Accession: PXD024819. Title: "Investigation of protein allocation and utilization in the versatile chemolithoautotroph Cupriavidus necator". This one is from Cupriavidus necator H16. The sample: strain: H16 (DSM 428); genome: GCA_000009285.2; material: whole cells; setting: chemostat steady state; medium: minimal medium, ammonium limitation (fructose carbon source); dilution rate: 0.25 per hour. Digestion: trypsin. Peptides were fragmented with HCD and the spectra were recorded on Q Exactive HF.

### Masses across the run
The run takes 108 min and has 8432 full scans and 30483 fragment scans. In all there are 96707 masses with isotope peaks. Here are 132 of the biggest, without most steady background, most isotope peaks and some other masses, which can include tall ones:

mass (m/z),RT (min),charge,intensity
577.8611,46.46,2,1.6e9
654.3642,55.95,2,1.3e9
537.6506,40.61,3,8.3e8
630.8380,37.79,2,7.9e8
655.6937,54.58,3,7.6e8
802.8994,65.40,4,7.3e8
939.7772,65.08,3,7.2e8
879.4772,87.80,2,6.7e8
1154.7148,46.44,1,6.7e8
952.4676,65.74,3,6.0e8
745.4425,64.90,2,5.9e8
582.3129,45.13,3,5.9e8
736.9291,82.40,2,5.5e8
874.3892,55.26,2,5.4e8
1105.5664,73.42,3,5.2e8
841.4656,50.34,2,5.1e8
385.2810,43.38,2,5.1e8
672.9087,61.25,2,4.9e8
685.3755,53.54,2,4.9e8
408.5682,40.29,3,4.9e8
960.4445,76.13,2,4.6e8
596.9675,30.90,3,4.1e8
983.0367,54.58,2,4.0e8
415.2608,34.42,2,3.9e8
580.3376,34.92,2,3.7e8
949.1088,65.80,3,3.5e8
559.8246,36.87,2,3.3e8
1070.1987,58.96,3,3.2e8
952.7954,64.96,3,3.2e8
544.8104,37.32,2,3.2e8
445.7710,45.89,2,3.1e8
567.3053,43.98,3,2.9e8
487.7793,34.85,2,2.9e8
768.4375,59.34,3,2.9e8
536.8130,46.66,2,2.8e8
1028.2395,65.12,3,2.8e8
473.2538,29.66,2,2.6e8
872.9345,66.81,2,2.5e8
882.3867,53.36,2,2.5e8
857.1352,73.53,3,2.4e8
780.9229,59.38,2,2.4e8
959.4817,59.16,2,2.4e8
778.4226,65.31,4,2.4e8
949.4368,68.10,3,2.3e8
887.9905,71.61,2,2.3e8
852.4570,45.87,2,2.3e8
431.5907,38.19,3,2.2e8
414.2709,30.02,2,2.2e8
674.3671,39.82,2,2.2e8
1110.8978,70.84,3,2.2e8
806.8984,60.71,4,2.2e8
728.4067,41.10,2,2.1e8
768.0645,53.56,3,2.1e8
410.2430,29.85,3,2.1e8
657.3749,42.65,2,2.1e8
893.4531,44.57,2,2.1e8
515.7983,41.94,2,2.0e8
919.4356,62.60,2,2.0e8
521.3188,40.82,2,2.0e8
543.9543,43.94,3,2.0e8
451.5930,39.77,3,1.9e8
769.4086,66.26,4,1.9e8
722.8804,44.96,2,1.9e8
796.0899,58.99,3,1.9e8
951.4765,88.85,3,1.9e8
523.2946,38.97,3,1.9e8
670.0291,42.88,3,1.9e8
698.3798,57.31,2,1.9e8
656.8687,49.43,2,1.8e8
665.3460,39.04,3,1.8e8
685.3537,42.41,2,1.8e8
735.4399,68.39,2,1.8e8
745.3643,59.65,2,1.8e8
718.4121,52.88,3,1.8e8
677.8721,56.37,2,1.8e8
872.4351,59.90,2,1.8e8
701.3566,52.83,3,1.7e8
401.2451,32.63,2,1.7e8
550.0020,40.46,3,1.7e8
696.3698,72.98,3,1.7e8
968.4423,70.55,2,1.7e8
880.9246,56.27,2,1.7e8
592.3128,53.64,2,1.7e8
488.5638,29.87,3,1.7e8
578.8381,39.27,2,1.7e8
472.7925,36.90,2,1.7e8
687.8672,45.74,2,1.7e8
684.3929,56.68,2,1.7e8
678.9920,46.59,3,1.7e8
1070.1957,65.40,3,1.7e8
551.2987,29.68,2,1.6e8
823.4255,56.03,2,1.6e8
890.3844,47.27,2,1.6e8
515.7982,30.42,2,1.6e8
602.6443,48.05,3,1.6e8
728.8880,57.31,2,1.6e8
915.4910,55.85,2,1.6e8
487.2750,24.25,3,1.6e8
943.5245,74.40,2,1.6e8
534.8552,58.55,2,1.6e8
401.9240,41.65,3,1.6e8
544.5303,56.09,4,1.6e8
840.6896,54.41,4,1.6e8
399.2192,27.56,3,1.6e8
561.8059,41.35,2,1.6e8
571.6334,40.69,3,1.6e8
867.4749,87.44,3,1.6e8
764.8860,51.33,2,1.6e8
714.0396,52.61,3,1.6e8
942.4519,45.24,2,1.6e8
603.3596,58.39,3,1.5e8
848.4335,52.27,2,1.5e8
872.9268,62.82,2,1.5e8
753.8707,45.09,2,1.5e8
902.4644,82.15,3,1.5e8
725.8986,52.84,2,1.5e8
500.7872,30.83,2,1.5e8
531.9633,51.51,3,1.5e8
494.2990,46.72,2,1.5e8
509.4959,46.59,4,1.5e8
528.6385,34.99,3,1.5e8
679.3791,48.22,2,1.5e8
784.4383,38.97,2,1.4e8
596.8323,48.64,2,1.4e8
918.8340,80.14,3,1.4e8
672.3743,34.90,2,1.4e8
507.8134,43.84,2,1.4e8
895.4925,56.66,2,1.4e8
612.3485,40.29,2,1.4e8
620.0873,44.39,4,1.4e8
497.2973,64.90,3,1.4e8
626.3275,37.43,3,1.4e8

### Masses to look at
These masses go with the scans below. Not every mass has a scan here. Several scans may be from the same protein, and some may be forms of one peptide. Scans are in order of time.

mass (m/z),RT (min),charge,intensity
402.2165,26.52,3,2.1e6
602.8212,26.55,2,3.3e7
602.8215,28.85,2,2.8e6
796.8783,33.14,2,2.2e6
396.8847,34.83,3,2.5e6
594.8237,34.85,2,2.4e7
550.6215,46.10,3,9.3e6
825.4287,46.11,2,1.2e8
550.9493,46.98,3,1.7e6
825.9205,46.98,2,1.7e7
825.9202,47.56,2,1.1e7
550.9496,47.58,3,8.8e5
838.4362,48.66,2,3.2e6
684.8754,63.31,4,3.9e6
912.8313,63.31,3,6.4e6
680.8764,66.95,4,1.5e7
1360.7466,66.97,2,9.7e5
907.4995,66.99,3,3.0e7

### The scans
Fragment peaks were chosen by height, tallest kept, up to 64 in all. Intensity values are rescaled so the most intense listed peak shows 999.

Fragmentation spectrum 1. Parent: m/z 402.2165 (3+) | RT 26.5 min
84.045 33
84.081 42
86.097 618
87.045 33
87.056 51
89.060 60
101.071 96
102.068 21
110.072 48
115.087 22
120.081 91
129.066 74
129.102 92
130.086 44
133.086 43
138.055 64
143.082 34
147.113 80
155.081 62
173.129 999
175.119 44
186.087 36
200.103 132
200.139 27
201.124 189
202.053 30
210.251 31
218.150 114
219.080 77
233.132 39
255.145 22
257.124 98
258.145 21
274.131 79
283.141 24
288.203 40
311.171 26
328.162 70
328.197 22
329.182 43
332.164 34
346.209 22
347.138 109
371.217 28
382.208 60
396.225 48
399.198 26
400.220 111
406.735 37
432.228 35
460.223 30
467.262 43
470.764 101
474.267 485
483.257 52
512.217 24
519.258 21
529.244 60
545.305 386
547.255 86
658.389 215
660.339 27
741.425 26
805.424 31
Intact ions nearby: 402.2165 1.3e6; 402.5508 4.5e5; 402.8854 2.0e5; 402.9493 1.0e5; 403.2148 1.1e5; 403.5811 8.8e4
Putative IDs: {"SLGAAM(ox)IAAGQAK": "secure, 99%"}
From: Probable extra-cytoplasmic solute receptor,putative component of transport system, tripartite tricarboxylate transport (TTT) family (H16_A3718, Q0K5E7)
Interpreted peaks: imm. Q-17 (84.045) | imm. K-17 (84.081) | imm. L/I (86.097) | imm. Q (101.071) | int AA-28 (115.087) | int GA (129.066) | y1-18 (129.102) | y1-17 (130.086) | int AA (143.082) | y1 (147.113) | a2 (173.129) | int GQ (186.087) | int QA (200.103) | y2-18 (200.139) | b2 (201.124) | y2 (218.150) | int AM(ox) (219.080) | int AGQ (257.124) | b3 (258.145) | b4-18 (311.171) | int AAGQ (328.162) | y3-18 (328.197) | b4 (329.182) | int AM(ox)I (332.164) | y3 (346.209) | int GAAM(ox) (347.138) | b5-18 (382.208) | b5 (400.220) | y5 (474.267) | b6-64 (483.257) | a6 (519.258) | b6-18 (529.244) | y6 (545.305) | b6 (547.255) | y7 (658.389) | b7 (660.339) | y8-64 (741.425) | y8 (805.424)

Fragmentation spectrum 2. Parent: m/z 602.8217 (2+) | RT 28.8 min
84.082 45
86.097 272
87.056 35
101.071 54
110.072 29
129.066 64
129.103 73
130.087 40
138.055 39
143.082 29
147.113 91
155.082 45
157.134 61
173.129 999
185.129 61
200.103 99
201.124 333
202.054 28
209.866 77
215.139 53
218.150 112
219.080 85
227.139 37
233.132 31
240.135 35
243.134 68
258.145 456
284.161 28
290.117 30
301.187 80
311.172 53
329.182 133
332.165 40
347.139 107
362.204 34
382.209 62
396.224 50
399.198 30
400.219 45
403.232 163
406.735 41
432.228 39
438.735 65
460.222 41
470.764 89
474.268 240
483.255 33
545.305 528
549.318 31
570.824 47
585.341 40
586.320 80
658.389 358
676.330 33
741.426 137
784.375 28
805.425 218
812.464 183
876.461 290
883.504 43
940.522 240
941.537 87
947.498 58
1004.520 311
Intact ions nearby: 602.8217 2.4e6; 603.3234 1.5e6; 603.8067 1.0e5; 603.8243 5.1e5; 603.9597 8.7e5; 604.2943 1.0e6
Same neutral mass as scan 1, at another charge, but 2 min later. Recurring here: scan 1's b4, b5, y1, y2, y5, y6, y7 and y8.
Putative IDs: {"SLGAAM(ox)IAAGQAK": "secure, 99%"}
From: Probable extra-cytoplasmic solute receptor,putative component of transport system, tripartite tricarboxylate transport (TTT) family (H16_A3718, Q0K5E7)
Interpreted peaks: imm. K-17 (84.082) | imm. L/I (86.097) | imm. Q (101.071) | int GA (129.066) | y1-18 (129.103) | y1-17 (130.087) | int AA (143.082) | y1 (147.113) | int IA-28 (157.134) | a2 (173.129) | int IA (185.129) | int QA (200.103) | b2 (201.124) | y2 (218.150) | int AM(ox) (219.080) | b3-18 (240.135) | b3 (258.145) | int AAM(ox) (290.117) | a4 (301.187) | b4-18 (311.172) | b4 (329.182) | int AM(ox)I (332.165) | int GAAM(ox) (347.139) | b5-18 (382.209) | b5 (400.219) | y4 (403.232) | y9-64^2+ (406.735) | y9^2+ (438.735) | y5 (474.268) | b6-64 (483.255) | y6 (545.305) | prec-64^2+ (570.824) | y7 (658.389) | y8-64 (741.426) | y8 (805.425) | y9-64 (812.464) | y9 (876.461) | y10-64 (883.504) | y11-64 (940.522) | y10 (947.498) | y11 (1004.520)

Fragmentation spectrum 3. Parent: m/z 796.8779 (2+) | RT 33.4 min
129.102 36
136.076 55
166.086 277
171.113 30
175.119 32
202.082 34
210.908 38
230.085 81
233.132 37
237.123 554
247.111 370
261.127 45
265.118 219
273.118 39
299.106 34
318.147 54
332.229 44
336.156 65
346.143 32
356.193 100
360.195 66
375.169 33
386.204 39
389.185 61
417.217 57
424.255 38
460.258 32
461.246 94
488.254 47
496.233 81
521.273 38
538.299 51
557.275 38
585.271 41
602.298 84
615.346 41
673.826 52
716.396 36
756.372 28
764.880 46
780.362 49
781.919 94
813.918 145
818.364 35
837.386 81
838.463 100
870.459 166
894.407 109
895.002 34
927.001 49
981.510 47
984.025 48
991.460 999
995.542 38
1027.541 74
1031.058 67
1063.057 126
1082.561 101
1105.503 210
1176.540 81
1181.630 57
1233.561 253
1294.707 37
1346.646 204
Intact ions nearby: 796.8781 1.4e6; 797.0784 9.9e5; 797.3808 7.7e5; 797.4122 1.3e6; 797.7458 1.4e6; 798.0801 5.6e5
Putative IDs: {"VM(ox)IGANPGGGFDQTGR": "secure, 99%"}
From: Probable extra-cytoplasmic solute receptor,putative component of transport system, tripartite tricarboxylate transport (TTT) family (H16_A3718, Q0K5E7)
Interpreted peaks: int IG (171.113) | y1 (175.119) | int M(ox)I-28 (233.132) | b2 (247.111) | int M(ox)I (261.127) | int M(ox)IG (318.147) | int IGAN (356.193) | b3 (360.195) | int M(ox)IGA (389.185) | b4 (417.217) | b5-64 (424.255) | a5 (460.258) | y4 (461.246) | b5 (488.254) | y10^2+ (496.233) | b6-64 (538.299) | b6-17 (585.271) | b6 (602.298) | y14^2+ (673.826) | b8 (756.372) | prec-64^2+ (764.880) | y7 (780.362) | y8 (837.386) | y9 (894.407) | y10 (991.460) | y11 (1105.503) | y12 (1176.540) | y13 (1233.561) | y14 (1346.646)
Apparently also in the isolation window: TYASNILGM(ox)QLVTHQTGPEGKK, charge 3, m/z 797.08; its peaks: b2 (265.118) | y3 (332.229) | b3 (336.156) | y6 (615.346) | y7 (716.396) | y9 (981.510) | y10 (1082.561) | y11 (1181.630) | y12 (1294.707)

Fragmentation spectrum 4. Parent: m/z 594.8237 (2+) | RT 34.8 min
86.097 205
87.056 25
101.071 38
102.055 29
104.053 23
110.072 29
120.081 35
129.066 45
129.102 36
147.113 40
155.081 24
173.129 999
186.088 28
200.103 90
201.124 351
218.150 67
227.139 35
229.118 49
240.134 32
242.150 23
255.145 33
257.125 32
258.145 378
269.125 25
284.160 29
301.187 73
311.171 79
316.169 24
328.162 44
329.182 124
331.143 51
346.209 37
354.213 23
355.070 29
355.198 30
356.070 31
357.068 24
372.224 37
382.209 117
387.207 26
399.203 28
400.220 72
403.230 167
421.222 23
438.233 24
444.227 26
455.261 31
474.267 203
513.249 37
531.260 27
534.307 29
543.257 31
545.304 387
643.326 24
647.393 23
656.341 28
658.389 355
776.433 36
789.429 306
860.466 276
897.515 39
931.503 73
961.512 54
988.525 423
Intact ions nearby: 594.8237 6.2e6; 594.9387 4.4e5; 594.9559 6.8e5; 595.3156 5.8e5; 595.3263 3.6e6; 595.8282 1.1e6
Relative to scan 1, the neutral mass is about 15.99 Da lighter. The peaks in common include that scan's b4, b5, y1, y2, y3, y5, y6 and y7. Shifted by that mass: scan 1's b6 to 531.260, y8 to 789.429.
Putative IDs: {"SLGAAMIAAGQAK": "secure, 99%"}
From: Probable extra-cytoplasmic solute receptor,putative component of transport system, tripartite tricarboxylate transport (TTT) family (H16_A3718, Q0K5E7)
Interpreted peaks: imm. L/I (86.097) | imm. Q (101.071) | imm. M (104.053) | int GA (129.066) | y1-18 (129.102) | y1 (147.113) | a2 (173.129) | int GQ (186.088) | int QA (200.103) | b2 (201.124) | y2 (218.150) | b3-18 (240.134) | int LGA (242.150) | int AGQ (257.125) | b3 (258.145) | a4 (301.187) | b4-18 (311.171) | int AMI (316.169) | int AAGQ (328.162) | b4 (329.182) | int GAAM (331.143) | y3 (346.209) | a5 (372.224) | b5-18 (382.209) | int AAMI (387.207) | b5 (400.220) | y4 (403.230) | y5 (474.267) | b6-18 (513.249) | b6 (531.260) | y6 (545.304) | y7 (658.389) | y8 (789.429) | y9 (860.466) | y10 (931.503) | y11 (988.525)

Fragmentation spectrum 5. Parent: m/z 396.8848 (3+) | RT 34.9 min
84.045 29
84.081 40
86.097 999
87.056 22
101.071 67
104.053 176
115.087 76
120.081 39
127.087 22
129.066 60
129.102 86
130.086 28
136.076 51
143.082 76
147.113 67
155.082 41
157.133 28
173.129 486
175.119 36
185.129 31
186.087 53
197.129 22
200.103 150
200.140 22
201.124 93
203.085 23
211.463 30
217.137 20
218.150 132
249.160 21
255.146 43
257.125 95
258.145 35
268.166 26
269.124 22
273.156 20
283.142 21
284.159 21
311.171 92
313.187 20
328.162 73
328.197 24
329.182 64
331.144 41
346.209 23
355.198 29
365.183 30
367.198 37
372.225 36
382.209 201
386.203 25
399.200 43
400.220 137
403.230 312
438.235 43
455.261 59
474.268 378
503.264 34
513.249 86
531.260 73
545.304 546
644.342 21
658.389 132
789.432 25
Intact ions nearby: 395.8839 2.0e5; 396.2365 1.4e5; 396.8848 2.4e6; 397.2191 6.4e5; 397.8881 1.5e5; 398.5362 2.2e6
Same neutral mass as scan 4, at another charge and at about the same time. Shared peaks include scan 4's y1, y2, y3, y4, y5, y6, y7 and y8.
Putative IDs: {"SLGAAMIAAGQAK": "secure, 99%"}
From: Probable extra-cytoplasmic solute receptor,putative component of transport system, tripartite tricarboxylate transport (TTT) family (H16_A3718, Q0K5E7)
Interpreted peaks: imm. Q-17 (84.045) | imm. K-17 (84.081) | imm. L/I (86.097) | imm. Q (101.071) | imm. M (104.053) | int AA-28 (115.087) | int GA (129.066) | y1-18 (129.102) | y1-17 (130.086) | int AA (143.082) | y1 (147.113) | int IA-28 (157.133) | a2 (173.129) | int IA (185.129) | int GQ (186.087) | int QA (200.103) | y2-18 (200.140) | b2 (201.124) | int AM (203.085) | y2 (218.150) | int AGQ (257.125) | b3 (258.145) | y6^2+ (273.156) | b4-18 (311.171) | int LGAA (313.187) | int AAGQ (328.162) | y3-18 (328.197) | b4 (329.182) | int GAAM (331.144) | y3 (346.209) | a5 (372.225) | b5-18 (382.209) | y4-17 (386.203) | b5 (400.220) | y4 (403.230) | y5 (474.268) | a6 (503.264) | b6-18 (513.249) | b6 (531.260) | y6 (545.304) | b7 (644.342) | y7 (658.389) | y8 (789.432)

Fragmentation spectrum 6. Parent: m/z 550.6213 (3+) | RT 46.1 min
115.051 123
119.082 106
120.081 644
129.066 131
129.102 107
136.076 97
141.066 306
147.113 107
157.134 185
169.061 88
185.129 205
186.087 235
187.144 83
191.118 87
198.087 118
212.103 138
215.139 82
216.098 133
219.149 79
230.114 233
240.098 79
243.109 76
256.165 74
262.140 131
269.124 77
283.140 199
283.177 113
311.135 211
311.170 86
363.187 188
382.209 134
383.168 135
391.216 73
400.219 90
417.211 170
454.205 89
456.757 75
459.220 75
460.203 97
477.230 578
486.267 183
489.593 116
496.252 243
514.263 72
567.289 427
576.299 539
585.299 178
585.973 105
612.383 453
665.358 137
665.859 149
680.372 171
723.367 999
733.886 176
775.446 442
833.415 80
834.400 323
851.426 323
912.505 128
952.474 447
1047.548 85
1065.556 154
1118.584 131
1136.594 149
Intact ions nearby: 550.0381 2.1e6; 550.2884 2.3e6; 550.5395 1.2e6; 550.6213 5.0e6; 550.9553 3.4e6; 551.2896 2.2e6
Putative IDs: {"GGAGGTIALTQFVNTDK": "secure, 99%"}
From: Probable extra-cytoplasmic solute receptor,putative component of transport system, tripartite tricarboxylate transport (TTT) family (H16_A3718, Q0K5E7)
Interpreted peaks: b2 (115.051) | imm. F (120.081) | int GA (129.066) | y1-18 (129.102) | y1 (147.113) | int IA-28 (157.134) | int IA (185.129) | b3 (186.087) | int TI-28 (187.144) | int NT-18 (198.087) | int TI (215.139) | int NT (216.098) | y4-18^2+ (230.114) | b4 (243.109) | y2 (262.140) | y3 (363.187) | b6-18 (383.168) | y7-18^2+ (417.211) | y4-18 (459.220) | y4-17 (460.203) | y4 (477.230) | a7 (486.267) | b7-18 (496.252) | b7 (514.263) | b8-18 (567.289) | y5 (576.299) | b8 (585.299) | b9-18 (680.372) | y6 (723.367) | y7-18 (833.415) | y7-17 (834.400) | y7 (851.426) | y8 (952.474) | y9-18 (1047.548) | y9 (1065.556) | y10-18 (1118.584) | y10 (1136.594)

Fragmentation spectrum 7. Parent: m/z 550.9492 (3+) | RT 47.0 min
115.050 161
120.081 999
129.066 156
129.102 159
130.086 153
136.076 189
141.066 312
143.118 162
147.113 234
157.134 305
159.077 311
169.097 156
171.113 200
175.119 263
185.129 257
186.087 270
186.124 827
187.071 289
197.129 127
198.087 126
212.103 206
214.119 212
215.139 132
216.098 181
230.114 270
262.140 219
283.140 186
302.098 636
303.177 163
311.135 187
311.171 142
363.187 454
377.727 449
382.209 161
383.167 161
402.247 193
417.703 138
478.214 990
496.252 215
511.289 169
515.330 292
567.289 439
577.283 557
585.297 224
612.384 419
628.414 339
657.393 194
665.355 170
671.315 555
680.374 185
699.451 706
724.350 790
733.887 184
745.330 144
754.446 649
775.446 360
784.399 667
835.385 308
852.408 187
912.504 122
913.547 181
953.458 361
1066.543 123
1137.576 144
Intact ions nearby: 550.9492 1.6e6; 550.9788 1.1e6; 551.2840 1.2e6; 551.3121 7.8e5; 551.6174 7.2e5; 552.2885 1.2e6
Relative to scan 6, the neutral mass is about 0.98 Da heavier. Recurring here: scan 6's b2, b3, b8, y1, y2 and y3. Shifted by that mass: scan 6's y4 to 478.214, y5 to 577.283, y6 to 724.350, y7 to 852.408, y8 to 953.458.
Putative IDs: {"GGAGGTIALTQFVN(deam)TDK": "secure, 99%"}
From: Probable extra-cytoplasmic solute receptor,putative component of transport system, tripartite tricarboxylate transport (TTT) family (H16_A3718, Q0K5E7)
Interpreted peaks: b2 (115.050) | imm. F (120.081) | y1-18 (129.102) | y1-17 (130.086) | y1 (147.113) | b3 (186.087) | int GGT-18 (198.087) | int GGT (216.098) | y2 (262.140) | y3 (363.187) | b6-18 (383.167) | y7-18^2+ (417.703) | y4 (478.214) | b7-18 (496.252) | b8-18 (567.289) | y5 (577.283) | b8 (585.297) | b9-18 (680.374) | y6 (724.350) | y7-17 (835.385) | y7 (852.408) | y8 (953.458) | y9 (1066.543) | y10 (1137.576)

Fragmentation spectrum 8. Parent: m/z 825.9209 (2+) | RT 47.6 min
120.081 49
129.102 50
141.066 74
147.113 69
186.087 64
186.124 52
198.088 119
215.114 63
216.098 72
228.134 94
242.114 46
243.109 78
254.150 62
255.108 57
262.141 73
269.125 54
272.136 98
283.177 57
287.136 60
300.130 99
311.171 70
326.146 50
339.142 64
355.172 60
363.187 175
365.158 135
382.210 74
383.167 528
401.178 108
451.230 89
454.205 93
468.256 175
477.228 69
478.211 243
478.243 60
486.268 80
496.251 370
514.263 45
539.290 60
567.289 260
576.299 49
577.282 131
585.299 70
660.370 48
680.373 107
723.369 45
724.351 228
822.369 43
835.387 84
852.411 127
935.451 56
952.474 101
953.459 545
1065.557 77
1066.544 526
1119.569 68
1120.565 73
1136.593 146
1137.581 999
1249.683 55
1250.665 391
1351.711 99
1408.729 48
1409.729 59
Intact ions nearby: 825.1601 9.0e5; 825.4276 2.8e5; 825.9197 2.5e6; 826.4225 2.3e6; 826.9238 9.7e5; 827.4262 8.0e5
Same neutral mass as scan 7, in a different charge state. The peaks in common include scan 7's y3, y4, y5, y6, y7, y8, y9 and y10.
Putative IDs: {"GGAGGTIALTQFVN(deam)TDK": "secure, 99%"}
From: Probable extra-cytoplasmic solute receptor,putative component of transport system, tripartite tricarboxylate transport (TTT) family (H16_A3718, Q0K5E7)
Interpreted peaks: imm. F (120.081) | y1-18 (129.102) | y1 (147.113) | b3 (186.087) | int GGT-18 (198.088) | a4 (215.114) | int GGT (216.098) | b4 (243.109) | y2 (262.141) | a5 (272.136) | int AGGT (287.136) | b5 (300.130) | y3 (363.187) | b6-18 (383.167) | b6 (401.178) | y8^2+ (477.228) | y4 (478.211) | a7 (486.268) | b7-18 (496.251) | b7 (514.263) | b8-18 (567.289) | y5 (577.282) | b8 (585.299) | b9-18 (680.373) | y6 (724.351) | y7-17 (835.387) | y7 (852.411) | y8-18 (935.451) | y8 (953.459) | y9 (1066.544) | y10-18 (1119.569) | y10-18 iso1 (1120.565) | y10 (1137.581) | y11 (1250.665) | y12 (1351.711) | y13 (1408.729) | y13 iso1 (1409.729)

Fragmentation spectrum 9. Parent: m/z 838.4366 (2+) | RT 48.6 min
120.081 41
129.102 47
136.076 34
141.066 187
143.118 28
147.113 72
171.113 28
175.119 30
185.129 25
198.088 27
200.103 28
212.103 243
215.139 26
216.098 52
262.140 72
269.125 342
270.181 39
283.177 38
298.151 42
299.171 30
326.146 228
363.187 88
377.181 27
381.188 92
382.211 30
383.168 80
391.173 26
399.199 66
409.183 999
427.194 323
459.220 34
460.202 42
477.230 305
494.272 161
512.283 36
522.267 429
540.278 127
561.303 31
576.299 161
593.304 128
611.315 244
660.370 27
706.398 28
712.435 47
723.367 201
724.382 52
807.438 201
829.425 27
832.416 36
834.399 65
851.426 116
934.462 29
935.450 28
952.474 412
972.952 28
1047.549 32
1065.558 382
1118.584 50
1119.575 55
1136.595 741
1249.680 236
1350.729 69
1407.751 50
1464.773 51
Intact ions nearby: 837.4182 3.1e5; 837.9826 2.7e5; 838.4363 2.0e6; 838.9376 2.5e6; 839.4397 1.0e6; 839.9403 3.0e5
Against scan 6, the neutral mass is about 26.02 Da heavier. The peaks in common include that scan's y3, y4, y5, y6, y7, y8, y9 and y10. Shifted by that mass: that scan's b2 to 141.066, b3 to 212.103, b4 to 269.125, b7 to 540.278, b8 to 611.315.
Putative IDs: {"(+26)-GGAGGTIALTQFVNTDK": "probable, 85%"}
From: Probable extra-cytoplasmic solute receptor,putative component of transport system, tripartite tricarboxylate transport (TTT) family (H16_A3718, Q0K5E7)
Interpreted peaks: imm. F (120.081) | y1-18 (129.102) | b2 (141.066) | y1 (147.113) | int IA (185.129) | int NT-18 (198.088) | b3 (212.103) | int TI (215.139) | int NT (216.098) | y2 (262.140) | b4 (269.125) | a5 (298.151) | b5 (326.146) | y3 (363.187) | int TQF (377.181) | a6 (399.199) | b6-18 (409.183) | b6 (427.194) | y4-18 (459.220) | y4-17 (460.202) | y4 (477.230) | a7 (512.283) | b7-18 (522.267) | b7 (540.278) | y5 (576.299) | b8-18 (593.304) | b8 (611.315) | y6 (723.367) | y14-17^2+ (724.382) | b10-18 (807.438) | prec-18^2+ (829.425) | y7-17 (834.399) | y7 (851.426) | y8-18 (934.462) | y8-17 (935.450) | y8 (952.474) | y9-18 (1047.549) | y9 (1065.558) | y10-18 (1118.584) | y10-17 (1119.575) | y10 (1136.595) | y11 (1249.680) | y12 (1350.729) | y13 (1407.751) | y14 (1464.773)

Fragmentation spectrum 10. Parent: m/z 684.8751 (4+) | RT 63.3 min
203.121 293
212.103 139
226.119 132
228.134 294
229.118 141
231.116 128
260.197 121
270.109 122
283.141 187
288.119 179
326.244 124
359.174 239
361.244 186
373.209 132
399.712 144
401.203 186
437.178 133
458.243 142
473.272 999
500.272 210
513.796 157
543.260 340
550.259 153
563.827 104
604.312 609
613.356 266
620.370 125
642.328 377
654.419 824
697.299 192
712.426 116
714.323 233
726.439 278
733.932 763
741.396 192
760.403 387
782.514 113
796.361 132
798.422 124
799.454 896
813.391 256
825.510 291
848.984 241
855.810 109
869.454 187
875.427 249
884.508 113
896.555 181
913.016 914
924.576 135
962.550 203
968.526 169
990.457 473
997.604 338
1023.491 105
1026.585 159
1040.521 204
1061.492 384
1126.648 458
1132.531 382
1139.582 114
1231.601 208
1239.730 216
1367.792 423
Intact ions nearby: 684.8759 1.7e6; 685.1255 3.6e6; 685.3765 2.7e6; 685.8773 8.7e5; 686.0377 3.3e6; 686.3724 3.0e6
Putative IDs: {"GNPNALM(ox)VVGAVMVGAIETNKPPVTLK": "secure, 99%"}
From: Probable extra-cytoplasmic solute receptor,putative component of transport system, tripartite tricarboxylate transport (TTT) family (H16_A3718, Q0K5E7)
Interpreted peaks: int VM-28 (203.121) | int NP (212.103) | int VGA (228.134) | int VM (231.116) | y2 (260.197) | int PNA (283.141) | int GAVM (359.174) | y3 (361.244) | b5-17 (437.178) | int PNALM(ox) (543.260) | b6-17 (550.259) | y10^2+ (563.827) | y11^2+ (620.370) | int PNALM(ox)V (642.328) | y6 (654.419) | b7-17 (697.299) | b7 (714.323) | y14^2+ (733.932) | y7 (782.514) | b8-17 (796.361) | y15^2+ (799.454) | b8 (813.391) | y16^2+ (848.984) | y25^3+ (855.810) | y17^2+ (884.508) | y8 (896.555) | y18^2+ (913.016) | y19^2+ (962.550) | y9 (997.604) | b11-17 (1023.491) | b11 (1040.521) | y10 (1126.648) | b12 (1139.582) | y11 (1239.730) | y13 (1367.792)

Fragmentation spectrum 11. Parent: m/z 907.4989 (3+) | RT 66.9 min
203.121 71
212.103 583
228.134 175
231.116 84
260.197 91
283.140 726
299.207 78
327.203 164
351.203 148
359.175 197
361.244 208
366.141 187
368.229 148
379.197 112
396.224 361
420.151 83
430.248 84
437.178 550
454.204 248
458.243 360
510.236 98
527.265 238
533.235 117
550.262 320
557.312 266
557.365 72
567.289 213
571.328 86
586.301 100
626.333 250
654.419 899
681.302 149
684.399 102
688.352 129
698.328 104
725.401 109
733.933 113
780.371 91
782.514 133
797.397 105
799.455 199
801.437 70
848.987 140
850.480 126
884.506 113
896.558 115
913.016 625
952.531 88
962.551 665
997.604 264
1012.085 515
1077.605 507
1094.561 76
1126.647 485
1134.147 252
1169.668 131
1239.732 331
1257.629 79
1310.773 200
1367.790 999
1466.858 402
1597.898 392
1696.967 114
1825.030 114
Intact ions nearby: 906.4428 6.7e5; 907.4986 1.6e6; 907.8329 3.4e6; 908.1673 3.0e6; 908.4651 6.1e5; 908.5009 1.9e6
Relative to scan 10, this peptide measures about 16.00 Da lighter. Shared peaks include that scan's y11, y13, y14^2+, y15^2+, y16^2+, y17^2+, y18^2+ and y19^2+. Moved by the same mass, divided by the ion's charge: scan 10's b7 to 698.328, b8 to 797.397, y25^3+ to 850.480.
Putative IDs: {"GNPNALMVVGAVMVGAIETNKPPVTLK": "secure, 99%"}
From: Probable extra-cytoplasmic solute receptor,putative component of transport system, tripartite tricarboxylate transport (TTT) family (H16_A3718, Q0K5E7)
Interpreted peaks: int MV-28 (203.121) | int NP (212.103) | int VGA (228.134) | int MV (231.116) | y2 (260.197) | int PNA (283.140) | int VVGA (327.203) | int GAVM (359.175) | y3 (361.244) | b4-17 (366.141) | int PNAL (396.224) | b5-17 (437.178) | b5 (454.204) | int PNALM (527.265) | b6-17 (550.262) | y5 (557.365) | b6 (567.289) | int PNALMV (626.333) | y6 (654.419) | b7-17 (681.302) | y13^2+ (684.399) | b7 (698.328) | y14^2+ (733.933) | b8-17 (780.371) | y7 (782.514) | b8 (797.397) | y15^2+ (799.455) | y16^2+ (848.987) | y25^3+ (850.480) | y17^2+ (884.506) | y8 (896.558) | y18^2+ (913.016) | y19^2+ (962.551) | y9 (997.604) | y20^2+ (1012.085) | y21^2+ (1077.605) | y10 (1126.647) | y22^2+ (1134.147) | y23^2+ (1169.668) | y11 (1239.732) | y12 (1310.773) | y13 (1367.790) | y14 (1466.858) | y15 (1597.898) | y16 (1696.967) | y18 (1825.030)

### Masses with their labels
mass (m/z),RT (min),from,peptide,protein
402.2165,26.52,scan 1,SLGAAM(ox)IAAGQAK,"Probable extra-cytoplasmic solute receptor,putative component of transport system, tripartite tricarboxylate transport (TTT) family (Q0K5E7)"
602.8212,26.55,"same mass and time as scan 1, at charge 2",SLGAAM(ox)IAAGQAK,"Probable extra-cytoplasmic solute receptor,putative component of transport system, tripartite tricarboxylate transport (TTT) family (Q0K5E7)"
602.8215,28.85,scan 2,SLGAAM(ox)IAAGQAK,"Probable extra-cytoplasmic solute receptor,putative component of transport system, tripartite tricarboxylate transport (TTT) family (Q0K5E7)"
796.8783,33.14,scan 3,VM(ox)IGANPGGGFDQTGR,"Probable extra-cytoplasmic solute receptor,putative component of transport system, tripartite tricarboxylate transport (TTT) family (Q0K5E7)"
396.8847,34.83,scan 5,SLGAAMIAAGQAK,"Probable extra-cytoplasmic solute receptor,putative component of transport system, tripartite tricarboxylate transport (TTT) family (Q0K5E7)"
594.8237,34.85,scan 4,SLGAAMIAAGQAK,"Probable extra-cytoplasmic solute receptor,putative component of transport system, tripartite tricarboxylate transport (TTT) family (Q0K5E7)"
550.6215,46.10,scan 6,GGAGGTIALTQFVNTDK,"Probable extra-cytoplasmic solute receptor,putative component of transport system, tripartite tricarboxylate transport (TTT) family (Q0K5E7)"
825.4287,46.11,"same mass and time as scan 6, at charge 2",GGAGGTIALTQFVNTDK,"Probable extra-cytoplasmic solute receptor,putative component of transport system, tripartite tricarboxylate transport (TTT) family (Q0K5E7)"
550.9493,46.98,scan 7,GGAGGTIALTQFVN(deam)TDK,"Probable extra-cytoplasmic solute receptor,putative component of transport system, tripartite tricarboxylate transport (TTT) family (Q0K5E7)"
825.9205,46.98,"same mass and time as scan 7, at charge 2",GGAGGTIALTQFVN(deam)TDK,"Probable extra-cytoplasmic solute receptor,putative component of transport system, tripartite tricarboxylate transport (TTT) family (Q0K5E7)"
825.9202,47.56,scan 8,GGAGGTIALTQFVN(deam)TDK,"Probable extra-cytoplasmic solute receptor,putative component of transport system, tripartite tricarboxylate transport (TTT) family (Q0K5E7)"
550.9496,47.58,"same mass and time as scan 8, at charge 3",GGAGGTIALTQFVN(deam)TDK,"Probable extra-cytoplasmic solute receptor,putative component of transport system, tripartite tricarboxylate transport (TTT) family (Q0K5E7)"
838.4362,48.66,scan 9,(+26)-GGAGGTIALTQFVNTDK,"Probable extra-cytoplasmic solute receptor,putative component of transport system, tripartite tricarboxylate transport (TTT) family (Q0K5E7)"
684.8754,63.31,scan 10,GNPNALM(ox)VVGAVMVGAIETNKPPVTLK,"Probable extra-cytoplasmic solute receptor,putative component of transport system, tripartite tricarboxylate transport (TTT) family (Q0K5E7)"
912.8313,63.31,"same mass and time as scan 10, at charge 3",GNPNALM(ox)VVGAVMVGAIETNKPPVTLK,"Probable extra-cytoplasmic solute receptor,putative component of transport system, tripartite tricarboxylate transport (TTT) family (Q0K5E7)"
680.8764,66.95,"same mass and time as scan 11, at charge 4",GNPNALMVVGAVMVGAIETNKPPVTLK,"Probable extra-cytoplasmic solute receptor,putative component of transport system, tripartite tricarboxylate transport (TTT) family (Q0K5E7)"
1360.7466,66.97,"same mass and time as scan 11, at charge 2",GNPNALMVVGAVMVGAIETNKPPVTLK,"Probable extra-cytoplasmic solute receptor,putative component of transport system, tripartite tricarboxylate transport (TTT) family (Q0K5E7)"
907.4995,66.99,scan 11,GNPNALMVVGAVMVGAIETNKPPVTLK,"Probable extra-cytoplasmic solute receptor,putative component of transport system, tripartite tricarboxylate transport (TTT) family (Q0K5E7)"

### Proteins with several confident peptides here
- Scans 1, 2, 3, 4, 5, 6, 7, 8, 9, 10 and 11: 4 peptides of Probable extra-cytoplasmic solute receptor,putative component of transport system, tripartite tricarboxylate transport (TTT) family (H16_A3718, Q0K5E7). These scans cover residues 35-63 and 71-114 of its 322 residues.